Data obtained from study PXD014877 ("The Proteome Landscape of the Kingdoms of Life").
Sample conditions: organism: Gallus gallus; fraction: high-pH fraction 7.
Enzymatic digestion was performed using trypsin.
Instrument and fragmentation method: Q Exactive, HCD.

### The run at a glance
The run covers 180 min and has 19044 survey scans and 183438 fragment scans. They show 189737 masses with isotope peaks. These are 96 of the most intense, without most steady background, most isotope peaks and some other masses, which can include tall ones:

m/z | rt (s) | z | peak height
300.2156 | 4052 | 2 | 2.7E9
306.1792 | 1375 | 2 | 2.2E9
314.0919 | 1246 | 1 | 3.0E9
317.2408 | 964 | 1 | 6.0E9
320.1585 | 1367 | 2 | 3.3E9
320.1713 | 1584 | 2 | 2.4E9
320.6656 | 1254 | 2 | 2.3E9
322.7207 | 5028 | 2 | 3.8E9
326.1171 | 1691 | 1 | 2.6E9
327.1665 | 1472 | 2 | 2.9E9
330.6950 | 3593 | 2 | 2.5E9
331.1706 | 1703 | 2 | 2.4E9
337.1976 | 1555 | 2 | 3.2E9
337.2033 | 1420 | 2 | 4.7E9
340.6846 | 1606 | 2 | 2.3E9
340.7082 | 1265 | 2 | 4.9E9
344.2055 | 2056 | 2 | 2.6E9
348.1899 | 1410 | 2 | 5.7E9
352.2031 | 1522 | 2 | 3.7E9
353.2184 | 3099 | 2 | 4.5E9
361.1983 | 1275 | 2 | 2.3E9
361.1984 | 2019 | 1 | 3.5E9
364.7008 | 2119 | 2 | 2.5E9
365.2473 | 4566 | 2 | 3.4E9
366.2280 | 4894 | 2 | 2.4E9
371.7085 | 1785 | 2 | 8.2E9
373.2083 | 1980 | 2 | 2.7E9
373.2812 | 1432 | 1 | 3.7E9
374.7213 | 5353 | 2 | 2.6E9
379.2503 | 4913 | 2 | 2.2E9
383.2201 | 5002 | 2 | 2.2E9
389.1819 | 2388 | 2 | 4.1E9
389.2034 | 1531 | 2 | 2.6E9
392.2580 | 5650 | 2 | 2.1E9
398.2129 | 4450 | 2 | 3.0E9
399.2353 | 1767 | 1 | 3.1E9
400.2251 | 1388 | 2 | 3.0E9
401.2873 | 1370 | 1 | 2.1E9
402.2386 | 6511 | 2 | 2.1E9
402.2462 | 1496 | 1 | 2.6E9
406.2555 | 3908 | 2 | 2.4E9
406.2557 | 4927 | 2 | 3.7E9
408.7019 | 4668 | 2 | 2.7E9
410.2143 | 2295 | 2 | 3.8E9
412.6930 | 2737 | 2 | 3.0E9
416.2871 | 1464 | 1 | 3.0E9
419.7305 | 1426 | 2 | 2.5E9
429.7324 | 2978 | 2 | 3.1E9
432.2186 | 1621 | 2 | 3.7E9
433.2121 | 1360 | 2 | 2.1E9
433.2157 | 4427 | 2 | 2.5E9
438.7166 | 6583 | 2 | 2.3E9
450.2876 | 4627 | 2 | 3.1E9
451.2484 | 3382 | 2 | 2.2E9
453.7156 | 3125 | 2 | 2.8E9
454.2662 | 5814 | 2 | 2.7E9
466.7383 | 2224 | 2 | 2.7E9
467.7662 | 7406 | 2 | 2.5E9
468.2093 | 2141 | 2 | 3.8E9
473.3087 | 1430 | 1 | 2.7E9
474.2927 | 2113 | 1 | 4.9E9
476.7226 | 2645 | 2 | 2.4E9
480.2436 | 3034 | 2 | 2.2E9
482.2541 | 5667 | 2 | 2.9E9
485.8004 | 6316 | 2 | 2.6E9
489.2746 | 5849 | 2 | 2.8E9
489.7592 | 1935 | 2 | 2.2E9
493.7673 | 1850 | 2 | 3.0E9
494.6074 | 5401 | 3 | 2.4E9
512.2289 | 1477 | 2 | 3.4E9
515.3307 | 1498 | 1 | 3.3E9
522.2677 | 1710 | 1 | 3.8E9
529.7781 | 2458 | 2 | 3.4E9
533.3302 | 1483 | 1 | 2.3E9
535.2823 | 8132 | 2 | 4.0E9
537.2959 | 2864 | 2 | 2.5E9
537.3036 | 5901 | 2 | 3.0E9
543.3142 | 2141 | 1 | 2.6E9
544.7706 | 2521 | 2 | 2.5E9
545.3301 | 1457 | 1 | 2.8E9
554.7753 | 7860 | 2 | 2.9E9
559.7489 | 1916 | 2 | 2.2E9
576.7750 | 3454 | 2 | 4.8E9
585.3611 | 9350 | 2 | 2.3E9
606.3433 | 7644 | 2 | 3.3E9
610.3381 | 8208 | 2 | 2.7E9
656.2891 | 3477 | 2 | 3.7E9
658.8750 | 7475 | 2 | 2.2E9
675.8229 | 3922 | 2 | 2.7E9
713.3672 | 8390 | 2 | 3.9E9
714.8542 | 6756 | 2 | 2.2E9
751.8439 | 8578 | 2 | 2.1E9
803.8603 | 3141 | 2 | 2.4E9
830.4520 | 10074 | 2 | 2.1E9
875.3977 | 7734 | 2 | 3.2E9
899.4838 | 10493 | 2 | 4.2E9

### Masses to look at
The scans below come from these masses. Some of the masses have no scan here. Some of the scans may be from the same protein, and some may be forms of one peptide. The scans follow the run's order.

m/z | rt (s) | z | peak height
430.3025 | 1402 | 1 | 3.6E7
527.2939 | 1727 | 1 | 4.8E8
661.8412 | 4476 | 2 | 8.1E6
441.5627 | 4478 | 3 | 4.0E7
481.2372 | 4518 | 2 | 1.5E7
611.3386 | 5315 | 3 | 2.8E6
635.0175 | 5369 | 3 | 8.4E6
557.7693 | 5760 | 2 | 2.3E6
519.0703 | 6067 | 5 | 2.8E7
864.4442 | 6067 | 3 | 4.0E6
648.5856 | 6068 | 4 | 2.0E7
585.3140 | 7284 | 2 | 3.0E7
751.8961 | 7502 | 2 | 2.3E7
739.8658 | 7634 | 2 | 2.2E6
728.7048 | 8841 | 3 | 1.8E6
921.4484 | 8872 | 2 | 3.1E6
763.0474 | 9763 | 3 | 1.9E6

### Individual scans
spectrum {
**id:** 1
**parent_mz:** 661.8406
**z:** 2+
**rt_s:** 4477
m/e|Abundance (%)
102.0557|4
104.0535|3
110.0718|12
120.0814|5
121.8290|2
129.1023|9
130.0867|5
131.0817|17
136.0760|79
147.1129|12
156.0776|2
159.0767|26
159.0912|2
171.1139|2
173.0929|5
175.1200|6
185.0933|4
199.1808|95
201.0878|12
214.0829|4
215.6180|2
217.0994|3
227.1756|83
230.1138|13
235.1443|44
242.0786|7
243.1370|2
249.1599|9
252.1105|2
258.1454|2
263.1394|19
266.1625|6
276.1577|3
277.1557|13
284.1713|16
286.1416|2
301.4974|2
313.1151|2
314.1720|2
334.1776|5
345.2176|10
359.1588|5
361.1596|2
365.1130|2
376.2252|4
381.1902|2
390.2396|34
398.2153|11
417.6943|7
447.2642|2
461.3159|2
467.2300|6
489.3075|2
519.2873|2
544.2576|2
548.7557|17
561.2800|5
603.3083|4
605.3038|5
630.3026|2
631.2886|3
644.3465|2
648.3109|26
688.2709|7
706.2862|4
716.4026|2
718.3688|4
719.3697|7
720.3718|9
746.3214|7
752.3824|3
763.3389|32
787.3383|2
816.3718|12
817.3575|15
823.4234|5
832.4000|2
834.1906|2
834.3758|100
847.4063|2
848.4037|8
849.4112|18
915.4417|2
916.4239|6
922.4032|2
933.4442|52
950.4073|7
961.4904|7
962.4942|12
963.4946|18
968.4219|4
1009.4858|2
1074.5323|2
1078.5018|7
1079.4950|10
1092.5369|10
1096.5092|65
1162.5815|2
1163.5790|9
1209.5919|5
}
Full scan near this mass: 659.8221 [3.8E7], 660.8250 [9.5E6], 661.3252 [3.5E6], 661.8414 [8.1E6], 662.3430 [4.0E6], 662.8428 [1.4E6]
Assigned peaks: y1+ = 147.11, y2+ = 284.17, y3+ = 398.22, y4+ = 561.28, y5+ = 648.31, y6+ = 763.34, y7+ = 834.38, y7++ = 417.69, y8+ = 933.44, y8++ = 467.23, y9+ = 1096.51, y9++ = 548.76, y10+ = 1209.59, y10++ = 605.30, b2+ = 227.18, b3+ = 390.24, b4+ = 489.31, y1-H2O+ = 129.10, y1-NH3+ = 130.09, y2-H2O+ = 266.16, y3-NH3+ = 381.19, y4-NH3+ = 544.26, y5-H2O+ = 630.30, y5-NH3+ = 631.29, y7-H2O+ = 816.37, y8-H2O+ = 915.44, y8-NH3+ = 916.42, y9-H2O+ = 1078.50, a2+ = 199.18, a4+ = 461.32, VA internal = 171.11, YV-CO internal = 235.14, LY-CO internal = 249.16, NH internal = 252.11, YV internal = 263.14, LY internal = 277.16, VAD internal = 286.14, YVA internal = 334.18, LYV internal = 376.23, LYVA internal = 447.26, Imm-H = 110.07, Imm-Y = 136.08
Candidate: LLYVADSYNHK (confidence 99%)
Source protein: NHL repeat-containing protein 2 (NHLRC2, Q5ZI67)

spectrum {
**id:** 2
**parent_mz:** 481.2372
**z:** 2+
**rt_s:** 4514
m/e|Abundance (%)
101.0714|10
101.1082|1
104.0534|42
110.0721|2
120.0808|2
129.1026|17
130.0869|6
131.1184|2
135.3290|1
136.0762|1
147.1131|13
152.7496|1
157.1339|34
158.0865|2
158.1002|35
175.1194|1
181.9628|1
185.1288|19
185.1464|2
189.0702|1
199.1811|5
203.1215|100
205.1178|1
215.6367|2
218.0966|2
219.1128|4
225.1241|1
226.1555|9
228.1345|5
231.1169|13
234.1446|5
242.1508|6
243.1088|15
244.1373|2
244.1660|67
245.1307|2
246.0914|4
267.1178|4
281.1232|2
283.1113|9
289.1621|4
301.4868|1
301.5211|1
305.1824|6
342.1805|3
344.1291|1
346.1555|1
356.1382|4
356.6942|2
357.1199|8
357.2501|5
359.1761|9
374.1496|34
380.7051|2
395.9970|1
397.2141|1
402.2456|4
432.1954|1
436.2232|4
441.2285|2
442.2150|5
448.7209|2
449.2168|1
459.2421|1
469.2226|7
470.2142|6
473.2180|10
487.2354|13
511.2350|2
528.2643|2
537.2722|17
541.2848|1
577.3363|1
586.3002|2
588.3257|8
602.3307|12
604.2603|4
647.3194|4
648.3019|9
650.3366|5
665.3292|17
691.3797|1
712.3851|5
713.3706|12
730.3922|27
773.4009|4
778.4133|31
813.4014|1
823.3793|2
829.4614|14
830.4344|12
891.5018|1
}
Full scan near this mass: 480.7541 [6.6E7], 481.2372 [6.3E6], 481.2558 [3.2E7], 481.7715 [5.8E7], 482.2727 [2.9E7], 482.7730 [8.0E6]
Assigned peaks: y1+ = 175.12, y3+ = 289.16, y4+ = 402.25, y5+ = 588.33, y7+ = 773.40, y8+ = 830.43, b2+ = 189.07, b3+ = 246.09, b4+ = 374.15, y8-NH3+ = 813.40, b4-H2O+ = 356.14, b4-NH3+ = 357.12, a3+ = 218.10, a4+ = 346.16, Imm-Q = 101.07, Imm-M = 104.05
Candidate: MGGQWLGGR (confidence 85%); else something unlisted (confidence 15%)
Source protein: Nucleolysin TIAR (TIAL1, Q01085, Homo sapiens) (or a close relative)
Looks chimeric with: MVQNMIPK/2 at m/z 480.75, with y1+ = 147.11, b2+ = 231.12, y2+ = 244.17, y3+ = 357.25, b3+ = 359.18, b4+ = 473.22, y5+ = 602.33, b5+ = 604.26, y6+ = 730.39, y7+ = 829.46

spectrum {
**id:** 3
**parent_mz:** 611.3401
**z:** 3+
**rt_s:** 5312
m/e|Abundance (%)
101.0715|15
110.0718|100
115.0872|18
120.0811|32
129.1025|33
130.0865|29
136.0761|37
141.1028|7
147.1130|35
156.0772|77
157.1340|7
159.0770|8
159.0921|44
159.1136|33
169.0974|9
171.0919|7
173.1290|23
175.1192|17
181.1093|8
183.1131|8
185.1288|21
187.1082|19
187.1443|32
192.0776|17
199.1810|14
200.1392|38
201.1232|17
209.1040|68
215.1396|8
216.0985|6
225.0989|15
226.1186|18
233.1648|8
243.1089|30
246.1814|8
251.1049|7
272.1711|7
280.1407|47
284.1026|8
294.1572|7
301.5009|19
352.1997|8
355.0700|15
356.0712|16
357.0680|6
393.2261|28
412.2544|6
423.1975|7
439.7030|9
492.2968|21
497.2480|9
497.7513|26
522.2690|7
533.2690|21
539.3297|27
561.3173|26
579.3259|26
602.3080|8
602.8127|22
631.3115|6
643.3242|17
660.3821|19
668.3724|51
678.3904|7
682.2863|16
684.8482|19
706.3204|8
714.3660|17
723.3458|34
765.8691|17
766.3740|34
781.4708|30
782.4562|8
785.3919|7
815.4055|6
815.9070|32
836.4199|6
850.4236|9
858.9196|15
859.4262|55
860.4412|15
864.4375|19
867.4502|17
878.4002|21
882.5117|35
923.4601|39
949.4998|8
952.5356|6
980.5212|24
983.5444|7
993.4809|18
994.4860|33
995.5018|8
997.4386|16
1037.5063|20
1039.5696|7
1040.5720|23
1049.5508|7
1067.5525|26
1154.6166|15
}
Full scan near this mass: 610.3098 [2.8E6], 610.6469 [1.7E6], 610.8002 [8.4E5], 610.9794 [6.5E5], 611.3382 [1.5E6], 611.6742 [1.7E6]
Assigned peaks: y1+ = 147.11, y2+ = 246.18, y3++ = 173.13, y5+ = 539.33, y6+ = 668.37, y8+ = 882.51, y9+ = 983.54, y10+ = 1040.57, y11+ = 1154.62, b2+ = 209.10, b3+ = 280.14, b4+ = 393.23, b5+ = 492.30, b6+ = 579.33, b7+ = 678.39, y1-H2O+ = 129.10, y1-NH3+ = 130.09, b6-H2O+ = 561.32, b7-H2O+ = 660.38, a2+ = 181.11, GHV internal = 294.16, EGHV internal = 423.20, Imm-H = 110.07
Candidate: AHAIVSVNGTTIEGHVVK (confidence 99%)
Source protein: Nucleolysin TIAR (TIAL1, Q01085, Homo sapiens) (or a close relative)

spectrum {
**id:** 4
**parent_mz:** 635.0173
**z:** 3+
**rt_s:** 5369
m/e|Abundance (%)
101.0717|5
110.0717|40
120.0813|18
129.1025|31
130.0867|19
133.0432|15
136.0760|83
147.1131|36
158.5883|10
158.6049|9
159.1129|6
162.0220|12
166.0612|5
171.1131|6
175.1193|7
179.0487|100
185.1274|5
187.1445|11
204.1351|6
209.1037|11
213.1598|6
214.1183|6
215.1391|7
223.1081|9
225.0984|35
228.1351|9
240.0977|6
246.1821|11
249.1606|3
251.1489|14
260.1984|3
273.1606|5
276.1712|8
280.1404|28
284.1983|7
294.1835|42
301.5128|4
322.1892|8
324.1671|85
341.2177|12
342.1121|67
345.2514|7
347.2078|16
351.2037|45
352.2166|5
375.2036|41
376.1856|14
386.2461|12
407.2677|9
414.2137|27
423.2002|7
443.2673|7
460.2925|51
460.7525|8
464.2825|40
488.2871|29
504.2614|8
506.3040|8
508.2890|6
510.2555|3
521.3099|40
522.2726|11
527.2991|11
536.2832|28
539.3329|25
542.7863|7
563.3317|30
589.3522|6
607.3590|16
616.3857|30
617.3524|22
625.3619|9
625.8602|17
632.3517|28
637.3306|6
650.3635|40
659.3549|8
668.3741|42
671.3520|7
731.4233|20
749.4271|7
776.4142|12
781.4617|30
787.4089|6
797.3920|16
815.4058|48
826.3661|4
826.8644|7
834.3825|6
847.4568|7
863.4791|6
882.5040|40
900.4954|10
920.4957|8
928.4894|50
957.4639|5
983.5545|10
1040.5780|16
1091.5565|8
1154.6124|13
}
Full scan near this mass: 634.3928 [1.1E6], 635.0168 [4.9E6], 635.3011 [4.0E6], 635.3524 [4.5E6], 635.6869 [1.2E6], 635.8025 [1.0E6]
Against scan 3, the neutral mass is about 71.03 Da heavier. The peaks in common include that scan's y1+, y2+, y5+, y6+, y8+, y9+, y10+ and y11+. Moved by the same mass: scan 3's b2+ to 280.14 (b3+ here), b5+ to 563.33 (b6+ here), b6+ to 650.36 (b7+ here), b7+ to 749.43 (b8+ here).
Assigned peaks: y1+ = 147.11, y2+ = 246.18, y3+ = 345.25, y5+ = 539.33, y6+ = 668.37, y7+ = 781.46, y8+ = 882.50, y9+ = 983.55, y10+ = 1040.58, y11+ = 1154.61, b3+ = 280.14, b6+ = 563.33, b7+ = 650.36, b8+ = 749.43, b9+ = 863.48, b10+ = 920.50, b10++ = 460.75, y1-H2O+ = 129.10, y1-NH3+ = 130.09, b6-H2O++ = 273.16, b7-H2O+ = 632.35, b8-H2O+ = 731.42, AIV internal = 284.20, HAI internal = 322.19, EGHV internal = 423.20, Imm-H = 110.07
Candidate: AAHAIVSVNGTTIEGHVVK (confidence 99%)
Source protein: Nucleolysin TIAR (TIAL1, Q01085, Homo sapiens) (or a close relative)

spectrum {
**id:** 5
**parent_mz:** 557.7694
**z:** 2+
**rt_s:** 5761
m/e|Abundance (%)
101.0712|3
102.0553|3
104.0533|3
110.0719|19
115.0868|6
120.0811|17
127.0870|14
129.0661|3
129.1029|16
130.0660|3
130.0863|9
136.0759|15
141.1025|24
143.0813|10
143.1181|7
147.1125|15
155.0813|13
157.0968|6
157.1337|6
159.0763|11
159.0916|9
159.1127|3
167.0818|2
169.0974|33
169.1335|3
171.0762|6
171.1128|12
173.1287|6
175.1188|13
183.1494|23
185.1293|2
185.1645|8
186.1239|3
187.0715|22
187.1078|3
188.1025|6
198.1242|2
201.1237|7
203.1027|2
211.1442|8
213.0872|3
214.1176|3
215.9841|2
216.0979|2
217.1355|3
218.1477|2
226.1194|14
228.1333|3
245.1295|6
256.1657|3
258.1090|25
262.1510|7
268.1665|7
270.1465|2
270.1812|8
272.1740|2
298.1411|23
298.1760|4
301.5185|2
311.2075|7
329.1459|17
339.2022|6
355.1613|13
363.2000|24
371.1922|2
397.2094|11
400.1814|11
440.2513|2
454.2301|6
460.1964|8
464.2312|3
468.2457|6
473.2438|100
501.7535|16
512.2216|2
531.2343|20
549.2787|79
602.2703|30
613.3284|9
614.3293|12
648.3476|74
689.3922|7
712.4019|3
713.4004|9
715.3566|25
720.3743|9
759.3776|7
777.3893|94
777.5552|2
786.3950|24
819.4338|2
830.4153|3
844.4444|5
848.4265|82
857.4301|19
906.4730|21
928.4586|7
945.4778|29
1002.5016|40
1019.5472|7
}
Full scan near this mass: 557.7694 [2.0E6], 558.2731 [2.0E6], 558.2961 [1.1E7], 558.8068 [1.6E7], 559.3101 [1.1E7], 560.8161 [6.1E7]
Assigned peaks: y1+ = 175.12, y4+ = 460.20, y5+ = 531.23, y6+ = 602.27, y7+ = 715.36, y9+ = 857.43, y10+ = 928.46, b2+ = 187.07, b3+ = 258.11, b4+ = 329.15, b5+ = 400.18, a2+ = 159.08, Imm-M = 104.05
Candidate: DAAAALAAMN(-17.03)GR (confidence 70%); else something unlisted (confidence 30%)
Source protein: Nucleolysin TIAR (TIAL1, Q01085, Homo sapiens), if the peptide is right

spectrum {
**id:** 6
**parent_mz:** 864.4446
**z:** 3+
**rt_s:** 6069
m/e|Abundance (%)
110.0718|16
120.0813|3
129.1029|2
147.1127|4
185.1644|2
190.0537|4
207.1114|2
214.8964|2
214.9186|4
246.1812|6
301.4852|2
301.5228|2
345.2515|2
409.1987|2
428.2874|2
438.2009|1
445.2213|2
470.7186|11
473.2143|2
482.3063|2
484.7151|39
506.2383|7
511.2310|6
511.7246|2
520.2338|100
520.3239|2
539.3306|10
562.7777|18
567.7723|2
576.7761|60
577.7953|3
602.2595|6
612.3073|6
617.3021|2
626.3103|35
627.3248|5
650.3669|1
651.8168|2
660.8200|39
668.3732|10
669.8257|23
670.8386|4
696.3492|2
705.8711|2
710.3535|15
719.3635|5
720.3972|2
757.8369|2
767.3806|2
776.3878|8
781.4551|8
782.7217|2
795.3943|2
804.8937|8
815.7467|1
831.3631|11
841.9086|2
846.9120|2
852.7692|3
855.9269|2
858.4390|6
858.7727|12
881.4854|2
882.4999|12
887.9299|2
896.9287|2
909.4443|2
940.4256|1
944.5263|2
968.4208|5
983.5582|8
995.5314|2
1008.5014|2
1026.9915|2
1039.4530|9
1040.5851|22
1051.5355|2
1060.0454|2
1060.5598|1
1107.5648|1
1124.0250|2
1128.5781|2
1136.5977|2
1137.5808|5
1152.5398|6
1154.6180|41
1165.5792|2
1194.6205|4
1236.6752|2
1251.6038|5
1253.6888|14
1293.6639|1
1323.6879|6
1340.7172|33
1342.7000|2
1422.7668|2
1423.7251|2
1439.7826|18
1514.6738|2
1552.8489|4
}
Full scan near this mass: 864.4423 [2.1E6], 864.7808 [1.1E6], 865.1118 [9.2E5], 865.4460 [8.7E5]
Against scan 4, this peptide measures about 688.28 Da heavier. The peaks in common include that scan's y3+, y5+, y6+, y7+, y8+, y9+, y10+ and y11+. Moved by the same mass, divided by the ion's charge: scan 4's b3+ to 968.42 (b9+ here), b6+ to 1251.60 (b12+ here), b10++ to 804.89 (b16++ here).
Assigned peaks: y1+ = 147.11, y2+ = 246.18, y3+ = 345.25, y4+ = 482.31, y5+ = 539.33, y6+ = 668.37, y7+ = 781.46, y8+ = 882.50, y9+ = 983.56, y10+ = 1040.59, y11+ = 1154.62, y12+ = 1253.69, y13+ = 1340.72, y14+ = 1439.78, y14++ = 720.40, y15+ = 1552.85, y20++ = 995.53, y21++ = 1060.05, y22++ = 1128.58, b4+ = 473.21, b5+ = 602.26, b8+ = 831.36, b9+ = 968.42, b9++ = 484.72, b10+ = 1039.45, b10++ = 520.23, b11+ = 1152.54, b11++ = 576.78, b12+ = 1251.60, b12++ = 626.31, b13++ = 669.83, b14++ = 719.36, b15++ = 776.39, b16++ = 804.89, b20++ = 1026.99, b22++ = 1124.03, y1-H2O+ = 129.10, y6-H2O+ = 650.37, y11-H2O+ = 1136.60, y11-NH3+ = 1137.58, y12-NH3+ = 1236.68, y13-NH3+ = 1323.69, y14-NH3+ = 1422.77, y21-NH3++ = 1051.54, b10-H2O++ = 511.23, b11-H2O++ = 567.77, b12-H2O++ = 617.30, b13-H2O++ = 660.82, b14-H2O++ = 710.35, b15-H2O++ = 767.38, b17-NH3++ = 846.91, b18-H2O++ = 896.93, a2+ = 207.11, a4+ = 445.22, a9+ = 940.43, prec-H2O+++ = 858.44, prec-NH3+++ = 858.77, Imm-H = 110.07, Imm-F = 120.08
Candidate: FSTHESAAHAIVSVNGTTIEGHVVK (confidence 99%)
Source protein: Nucleolysin TIAR (TIAL1, Q01085, Homo sapiens)

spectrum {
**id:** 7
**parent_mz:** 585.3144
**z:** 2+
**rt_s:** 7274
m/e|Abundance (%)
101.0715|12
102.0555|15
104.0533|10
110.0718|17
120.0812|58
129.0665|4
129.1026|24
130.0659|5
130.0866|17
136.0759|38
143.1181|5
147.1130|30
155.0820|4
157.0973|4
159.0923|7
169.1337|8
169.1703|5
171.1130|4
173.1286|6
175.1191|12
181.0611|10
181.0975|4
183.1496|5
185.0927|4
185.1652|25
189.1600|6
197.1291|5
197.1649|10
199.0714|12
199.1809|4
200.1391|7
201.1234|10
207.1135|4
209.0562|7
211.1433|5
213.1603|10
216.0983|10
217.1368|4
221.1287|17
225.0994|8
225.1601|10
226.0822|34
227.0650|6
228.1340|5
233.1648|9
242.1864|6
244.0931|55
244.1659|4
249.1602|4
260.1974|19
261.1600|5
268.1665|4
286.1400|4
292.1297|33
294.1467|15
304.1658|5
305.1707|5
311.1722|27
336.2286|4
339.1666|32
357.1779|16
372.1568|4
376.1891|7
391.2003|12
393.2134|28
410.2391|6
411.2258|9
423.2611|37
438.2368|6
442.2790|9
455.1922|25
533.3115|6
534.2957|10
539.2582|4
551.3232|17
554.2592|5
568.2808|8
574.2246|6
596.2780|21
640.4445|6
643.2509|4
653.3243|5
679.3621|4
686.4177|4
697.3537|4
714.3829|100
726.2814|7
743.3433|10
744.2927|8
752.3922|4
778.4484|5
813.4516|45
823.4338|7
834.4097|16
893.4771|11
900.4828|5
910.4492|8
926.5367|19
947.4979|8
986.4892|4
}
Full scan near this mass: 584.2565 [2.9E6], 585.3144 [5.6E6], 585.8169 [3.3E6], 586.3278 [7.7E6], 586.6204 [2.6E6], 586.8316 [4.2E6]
Assigned peaks: y1+ = 147.11, y2+ = 260.20, y3+ = 423.26, y4+ = 551.32, y5+ = 714.38, y6+ = 813.45, y7+ = 926.54, b2+ = 244.09, b3+ = 357.18, y1-H2O+ = 129.10, y1-NH3+ = 130.09, y2-H2O+ = 242.19, y4-H2O+ = 533.31, y4-NH3+ = 534.30, y5-NH3+ = 697.35, b2-H2O+ = 226.08, b2-NH3+ = 227.07, b3-H2O+ = 339.17, b4-H2O+ = 438.24, a1+ = 102.06, a2+ = 216.10, LV-CO internal = 185.17, NL-CO internal = 200.14, LV internal = 213.16, NL internal = 228.13, YQ internal = 292.13, VYQ internal = 391.20, YQY internal = 455.19, VYQY internal = 554.26, YQYL internal = 568.28, Imm-Q = 101.07, Imm-Y = 136.08
Candidate: ENLVYQYLK (confidence 99%)
Source protein: NHL repeat-containing protein 2 (NHLRC2, Q5ZI67)

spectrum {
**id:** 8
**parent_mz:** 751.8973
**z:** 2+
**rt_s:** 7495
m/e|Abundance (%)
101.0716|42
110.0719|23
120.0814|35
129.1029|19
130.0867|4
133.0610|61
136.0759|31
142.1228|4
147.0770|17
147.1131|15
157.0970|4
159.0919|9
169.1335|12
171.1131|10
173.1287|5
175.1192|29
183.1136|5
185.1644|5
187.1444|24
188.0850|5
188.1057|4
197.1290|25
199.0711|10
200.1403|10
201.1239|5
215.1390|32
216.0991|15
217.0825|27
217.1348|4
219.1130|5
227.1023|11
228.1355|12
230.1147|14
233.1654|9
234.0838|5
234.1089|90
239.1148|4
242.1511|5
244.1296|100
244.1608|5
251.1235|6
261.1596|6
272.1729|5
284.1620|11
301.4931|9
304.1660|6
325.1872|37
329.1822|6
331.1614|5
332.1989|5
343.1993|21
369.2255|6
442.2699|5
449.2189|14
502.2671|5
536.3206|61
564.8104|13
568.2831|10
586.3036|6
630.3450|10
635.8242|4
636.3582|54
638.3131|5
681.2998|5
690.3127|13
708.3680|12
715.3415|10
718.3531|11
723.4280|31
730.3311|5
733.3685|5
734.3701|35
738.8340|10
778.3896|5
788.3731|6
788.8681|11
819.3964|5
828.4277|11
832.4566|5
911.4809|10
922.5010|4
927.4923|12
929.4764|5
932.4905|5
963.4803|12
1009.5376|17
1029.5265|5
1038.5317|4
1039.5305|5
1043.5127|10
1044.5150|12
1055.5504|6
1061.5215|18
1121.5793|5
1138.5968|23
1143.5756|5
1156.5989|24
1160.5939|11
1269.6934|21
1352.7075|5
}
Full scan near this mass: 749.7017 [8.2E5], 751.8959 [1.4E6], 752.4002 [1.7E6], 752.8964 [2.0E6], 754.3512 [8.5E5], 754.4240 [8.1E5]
Assigned peaks: y1+ = 133.06, y2+ = 234.11, y6+ = 718.35, y7+ = 819.40, y8+ = 932.49, y9+ = 1061.52, y10+ = 1160.59, b2+ = 215.14, b3+ = 343.20, b4+ = 442.27, b8+ = 922.50, b9+ = 1009.54, b10+ = 1156.60, b11+ = 1269.69, y2-H2O+ = 216.10, y2-NH3+ = 217.08, y3-H2O+ = 329.18, y9-H2O+ = 1043.51, y9-NH3+ = 1044.52, y10-NH3+ = 1143.58, y11-H2O++ = 635.82, b2-H2O+ = 197.13, b3-H2O+ = 325.19, b10-H2O+ = 1138.60, b12-H2O+ = 1352.71, a2+ = 187.14, Imm-Q = 101.07, Imm-H = 110.07, Imm-F = 120.08
Candidate: LTQVELTHSFITN (confidence 99%)
Source protein: NHL repeat-containing protein 2 (NHLRC2, Q5ZI67)

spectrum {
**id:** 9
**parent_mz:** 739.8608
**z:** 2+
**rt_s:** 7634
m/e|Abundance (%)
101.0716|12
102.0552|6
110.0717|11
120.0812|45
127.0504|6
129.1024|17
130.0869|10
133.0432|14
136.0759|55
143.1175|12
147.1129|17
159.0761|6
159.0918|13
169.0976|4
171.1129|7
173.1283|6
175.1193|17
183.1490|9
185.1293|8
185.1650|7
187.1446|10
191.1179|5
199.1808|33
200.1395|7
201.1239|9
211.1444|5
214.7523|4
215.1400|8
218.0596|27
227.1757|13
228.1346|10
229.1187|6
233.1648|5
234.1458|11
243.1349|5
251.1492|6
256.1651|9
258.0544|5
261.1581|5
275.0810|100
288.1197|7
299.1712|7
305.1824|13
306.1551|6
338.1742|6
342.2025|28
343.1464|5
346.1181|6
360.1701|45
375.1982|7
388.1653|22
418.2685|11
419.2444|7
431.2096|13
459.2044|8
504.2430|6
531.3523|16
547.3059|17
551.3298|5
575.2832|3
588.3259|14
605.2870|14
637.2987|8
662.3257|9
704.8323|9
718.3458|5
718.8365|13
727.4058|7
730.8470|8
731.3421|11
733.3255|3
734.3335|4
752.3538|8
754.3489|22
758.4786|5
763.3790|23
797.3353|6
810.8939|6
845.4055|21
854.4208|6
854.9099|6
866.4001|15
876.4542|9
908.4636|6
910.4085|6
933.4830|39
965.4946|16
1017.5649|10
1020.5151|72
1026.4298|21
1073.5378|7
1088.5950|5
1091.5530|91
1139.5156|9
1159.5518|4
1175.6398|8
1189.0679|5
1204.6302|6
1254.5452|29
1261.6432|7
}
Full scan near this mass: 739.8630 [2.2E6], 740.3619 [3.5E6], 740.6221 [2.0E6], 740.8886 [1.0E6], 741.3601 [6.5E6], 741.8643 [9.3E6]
Assigned peaks: y1+ = 175.12, y2+ = 306.16, y3+ = 419.24, y4+ = 547.31, y5+ = 662.33, y6+ = 763.38, y7+ = 876.45, y8+ = 933.48, y9+ = 1020.52, y10+ = 1091.55, y11+ = 1204.63, y12+ = 1261.64, b2+ = 218.06, b3+ = 275.08, b4+ = 388.17, b5+ = 459.20, y10-H2O+ = 1073.54, a1+ = 133.04, a4+ = 360.17, a5+ = 431.21, prec-H2O++ = 730.85, prec-NH3++ = 731.34, GGI internal = 228.13, GGIA internal = 299.17, Imm-Q = 101.07
Candidate: C(+57.02)GGIASGLTDQLMR (confidence 99%)
Source protein: Nucleolysin TIAR (TIAL1, Q01085, Homo sapiens)

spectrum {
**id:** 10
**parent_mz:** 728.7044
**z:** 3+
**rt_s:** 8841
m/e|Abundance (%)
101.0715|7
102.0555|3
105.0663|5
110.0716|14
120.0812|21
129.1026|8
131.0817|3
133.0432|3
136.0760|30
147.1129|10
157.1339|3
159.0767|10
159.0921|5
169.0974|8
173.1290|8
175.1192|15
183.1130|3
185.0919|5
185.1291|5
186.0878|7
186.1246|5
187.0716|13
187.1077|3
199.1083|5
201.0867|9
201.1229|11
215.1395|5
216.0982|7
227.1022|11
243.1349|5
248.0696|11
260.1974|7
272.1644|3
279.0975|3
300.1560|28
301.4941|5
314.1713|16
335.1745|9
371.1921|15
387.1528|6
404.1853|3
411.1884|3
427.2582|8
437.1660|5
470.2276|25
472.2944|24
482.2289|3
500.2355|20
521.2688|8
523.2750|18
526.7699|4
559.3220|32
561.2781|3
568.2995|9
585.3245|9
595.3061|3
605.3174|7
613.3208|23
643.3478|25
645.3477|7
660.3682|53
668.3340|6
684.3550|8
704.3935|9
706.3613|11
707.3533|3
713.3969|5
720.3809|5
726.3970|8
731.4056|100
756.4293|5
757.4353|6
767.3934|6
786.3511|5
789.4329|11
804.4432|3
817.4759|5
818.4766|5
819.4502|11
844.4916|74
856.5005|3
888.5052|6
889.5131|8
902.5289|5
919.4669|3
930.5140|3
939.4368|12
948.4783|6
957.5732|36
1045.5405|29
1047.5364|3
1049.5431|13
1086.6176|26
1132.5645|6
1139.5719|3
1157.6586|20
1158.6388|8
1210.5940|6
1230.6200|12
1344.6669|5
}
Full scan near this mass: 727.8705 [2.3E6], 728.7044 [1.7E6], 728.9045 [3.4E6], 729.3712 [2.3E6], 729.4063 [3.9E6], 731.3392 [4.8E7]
Assigned peaks: y1+ = 147.11, y2+ = 260.20, y5+ = 605.32, y6+ = 706.36, y7+ = 819.45, y8+ = 948.48, y9+ = 1045.54, y9++ = 523.28, y10+ = 1132.56, b4+ = 521.27, b5+ = 668.33, b6+ = 767.39, b8+ = 939.44, b8++ = 470.23, b9++ = 526.77, b10+ = 1139.57, y1-H2O+ = 129.10, b3-H2O+ = 404.19, b10-H2O++ = 561.28, Imm-E = 102.06, Imm-H = 110.07, Imm-F = 120.08
Candidate: HFHVFVGDLSPEITTEDIK (confidence 99%)
Source protein: Nucleolysin TIAR (TIAL1, Q01085, Homo sapiens) (or a close relative)

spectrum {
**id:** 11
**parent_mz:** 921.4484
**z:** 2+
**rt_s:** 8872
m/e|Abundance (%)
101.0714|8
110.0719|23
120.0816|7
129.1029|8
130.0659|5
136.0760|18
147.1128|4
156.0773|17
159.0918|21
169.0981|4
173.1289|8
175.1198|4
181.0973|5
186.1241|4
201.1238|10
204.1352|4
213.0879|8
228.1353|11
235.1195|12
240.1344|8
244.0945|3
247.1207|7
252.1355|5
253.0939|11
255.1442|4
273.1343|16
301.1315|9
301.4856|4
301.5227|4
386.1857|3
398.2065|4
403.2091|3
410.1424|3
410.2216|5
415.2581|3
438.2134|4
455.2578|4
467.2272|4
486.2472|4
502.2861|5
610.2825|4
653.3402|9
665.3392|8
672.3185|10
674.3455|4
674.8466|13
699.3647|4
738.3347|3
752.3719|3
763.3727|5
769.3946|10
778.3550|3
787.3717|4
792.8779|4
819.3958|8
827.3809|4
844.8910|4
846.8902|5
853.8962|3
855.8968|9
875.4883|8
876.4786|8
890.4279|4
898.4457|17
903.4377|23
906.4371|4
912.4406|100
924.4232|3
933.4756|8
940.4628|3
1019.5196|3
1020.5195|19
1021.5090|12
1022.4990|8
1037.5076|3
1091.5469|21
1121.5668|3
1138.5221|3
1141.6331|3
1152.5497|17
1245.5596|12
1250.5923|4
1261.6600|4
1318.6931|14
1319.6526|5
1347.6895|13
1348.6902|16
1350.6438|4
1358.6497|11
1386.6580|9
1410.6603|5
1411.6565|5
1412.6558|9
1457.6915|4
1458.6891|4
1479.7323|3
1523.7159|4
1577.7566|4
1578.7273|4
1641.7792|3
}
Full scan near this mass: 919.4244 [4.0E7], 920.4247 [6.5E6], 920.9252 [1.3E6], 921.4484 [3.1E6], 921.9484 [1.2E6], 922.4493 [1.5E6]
Relative to scan 9, this peptide measures about 363.18 Da heavier. Shared peaks include that scan's y1+, y6+, y8+, y9+, y10+ and y12+.
Assigned peaks: y1+ = 175.12, y6+ = 763.37, y8+ = 933.48, y9+ = 1020.52, y10+ = 1091.55, y12+ = 1261.66, y13+ = 1318.69, y15+ = 1641.78, b2+ = 201.12, a2+ = 173.13, prec-H2O++ = 912.44, GGI internal = 228.14, Imm-Q = 101.07, Imm-Y = 136.08
Candidate: TVYC(+57.02)GGIASGLTDQLMR (confidence 90%)
Source protein: Nucleolysin TIAR (TIAL1, Q01085, Homo sapiens)

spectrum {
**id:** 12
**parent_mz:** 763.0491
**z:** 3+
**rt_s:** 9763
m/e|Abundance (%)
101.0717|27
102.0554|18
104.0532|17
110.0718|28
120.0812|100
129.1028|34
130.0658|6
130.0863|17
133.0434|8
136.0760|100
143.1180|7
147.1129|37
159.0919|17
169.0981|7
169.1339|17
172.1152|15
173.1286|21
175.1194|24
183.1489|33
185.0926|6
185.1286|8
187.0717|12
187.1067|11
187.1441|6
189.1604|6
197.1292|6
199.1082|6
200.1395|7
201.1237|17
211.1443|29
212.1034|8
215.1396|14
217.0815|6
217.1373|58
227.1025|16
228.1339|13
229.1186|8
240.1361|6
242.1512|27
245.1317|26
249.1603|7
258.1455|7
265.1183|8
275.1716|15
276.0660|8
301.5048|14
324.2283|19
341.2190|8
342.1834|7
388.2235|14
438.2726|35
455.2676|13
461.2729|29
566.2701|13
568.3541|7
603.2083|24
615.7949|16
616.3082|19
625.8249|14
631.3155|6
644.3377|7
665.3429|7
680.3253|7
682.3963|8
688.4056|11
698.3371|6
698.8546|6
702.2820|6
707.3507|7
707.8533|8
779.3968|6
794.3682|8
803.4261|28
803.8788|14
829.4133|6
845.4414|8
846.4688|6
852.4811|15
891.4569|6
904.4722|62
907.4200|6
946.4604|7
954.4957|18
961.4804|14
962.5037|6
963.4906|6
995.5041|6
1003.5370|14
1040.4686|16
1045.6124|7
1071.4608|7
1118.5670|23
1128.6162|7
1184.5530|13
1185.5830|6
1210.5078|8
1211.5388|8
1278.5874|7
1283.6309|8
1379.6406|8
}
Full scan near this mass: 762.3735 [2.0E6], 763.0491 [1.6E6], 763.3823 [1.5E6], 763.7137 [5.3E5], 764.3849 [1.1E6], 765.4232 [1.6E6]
Assigned peaks: y1+ = 147.11, y2+ = 275.17, y4+ = 461.27, y6+ = 688.41, y7+ = 803.43, y8+ = 904.47, y9+ = 1003.54, y10+ = 1118.57, y11+ = 1278.59, y12+ = 1379.64, b2+ = 245.13, b3+ = 342.18, b4+ = 455.27, b5+ = 568.35, b6+ = 682.40, y1-H2O+ = 129.10, y1-NH3+ = 130.09, y2-NH3+ = 258.15, y14-H2O++ = 794.37, b8-NH3+ = 891.46, a2+ = 217.14, LPI internal = 324.23, ILN internal = 341.22, PILN internal = 438.27, PETC(+57.02)D internal = 603.21, Imm-Q = 101.07, Imm-E = 102.06, Imm-M = 104.05, Imm-C(cam) = 133.04
Candidate: MLPILNPETC(+57.02)DVTDNLSVQK (confidence 99%)
Source protein: NHL repeat-containing protein 2 (NHLRC2, Q5ZI67)

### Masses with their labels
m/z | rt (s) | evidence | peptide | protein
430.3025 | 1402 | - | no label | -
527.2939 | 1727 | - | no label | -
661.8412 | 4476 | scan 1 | LLYVADSYNHK | NHLRC2
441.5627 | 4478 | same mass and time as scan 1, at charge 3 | LLYVADSYNHK | NHLRC2
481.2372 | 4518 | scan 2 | MGGQWLGGR | TIAL1 (or a close relative)
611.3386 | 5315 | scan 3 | AHAIVSVNGTTIEGHVVK | TIAL1 (or a close relative)
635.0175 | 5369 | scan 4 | AAHAIVSVNGTTIEGHVVK | TIAL1 (or a close relative)
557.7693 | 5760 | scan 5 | DAAAALAAMN(-17.03)GR (uncertain) | TIAL1, if the peptide is right
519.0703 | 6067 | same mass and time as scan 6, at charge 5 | FSTHESAAHAIVSVNGTTIEGHVVK | TIAL1
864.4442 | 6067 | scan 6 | FSTHESAAHAIVSVNGTTIEGHVVK | TIAL1
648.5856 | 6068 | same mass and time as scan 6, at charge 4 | FSTHESAAHAIVSVNGTTIEGHVVK | TIAL1
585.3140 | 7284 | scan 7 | ENLVYQYLK | NHLRC2
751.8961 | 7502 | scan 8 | LTQVELTHSFITN | NHLRC2
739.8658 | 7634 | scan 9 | C(+57.02)GGIASGLTDQLMR | TIAL1
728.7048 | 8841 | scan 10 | HFHVFVGDLSPEITTEDIK | TIAL1 (or a close relative)
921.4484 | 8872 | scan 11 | TVYC(+57.02)GGIASGLTDQLMR | TIAL1
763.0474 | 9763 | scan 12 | MLPILNPETC(+57.02)DVTDNLSVQK | NHLRC2

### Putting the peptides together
- Scans 1, 7, 8 and 12: 4 peptides of NHL repeat-containing protein 2 (NHLRC2, Q5ZI67). These scans cover residues 30-38, 483-493, 563-582 and 715-727 of its 727 residues.
- Scans 2, 3, 4, 6, 9, 10 and 11: 7 peptides of Nucleolysin TIAR (TIAL1, Q01085, Homo sapiens). These scans cover residues 96-114, 158-166, 206-222 and 247-271 of its 375 residues. 4 of the peptides could also come from a close relative. Scan 5 may belong here too.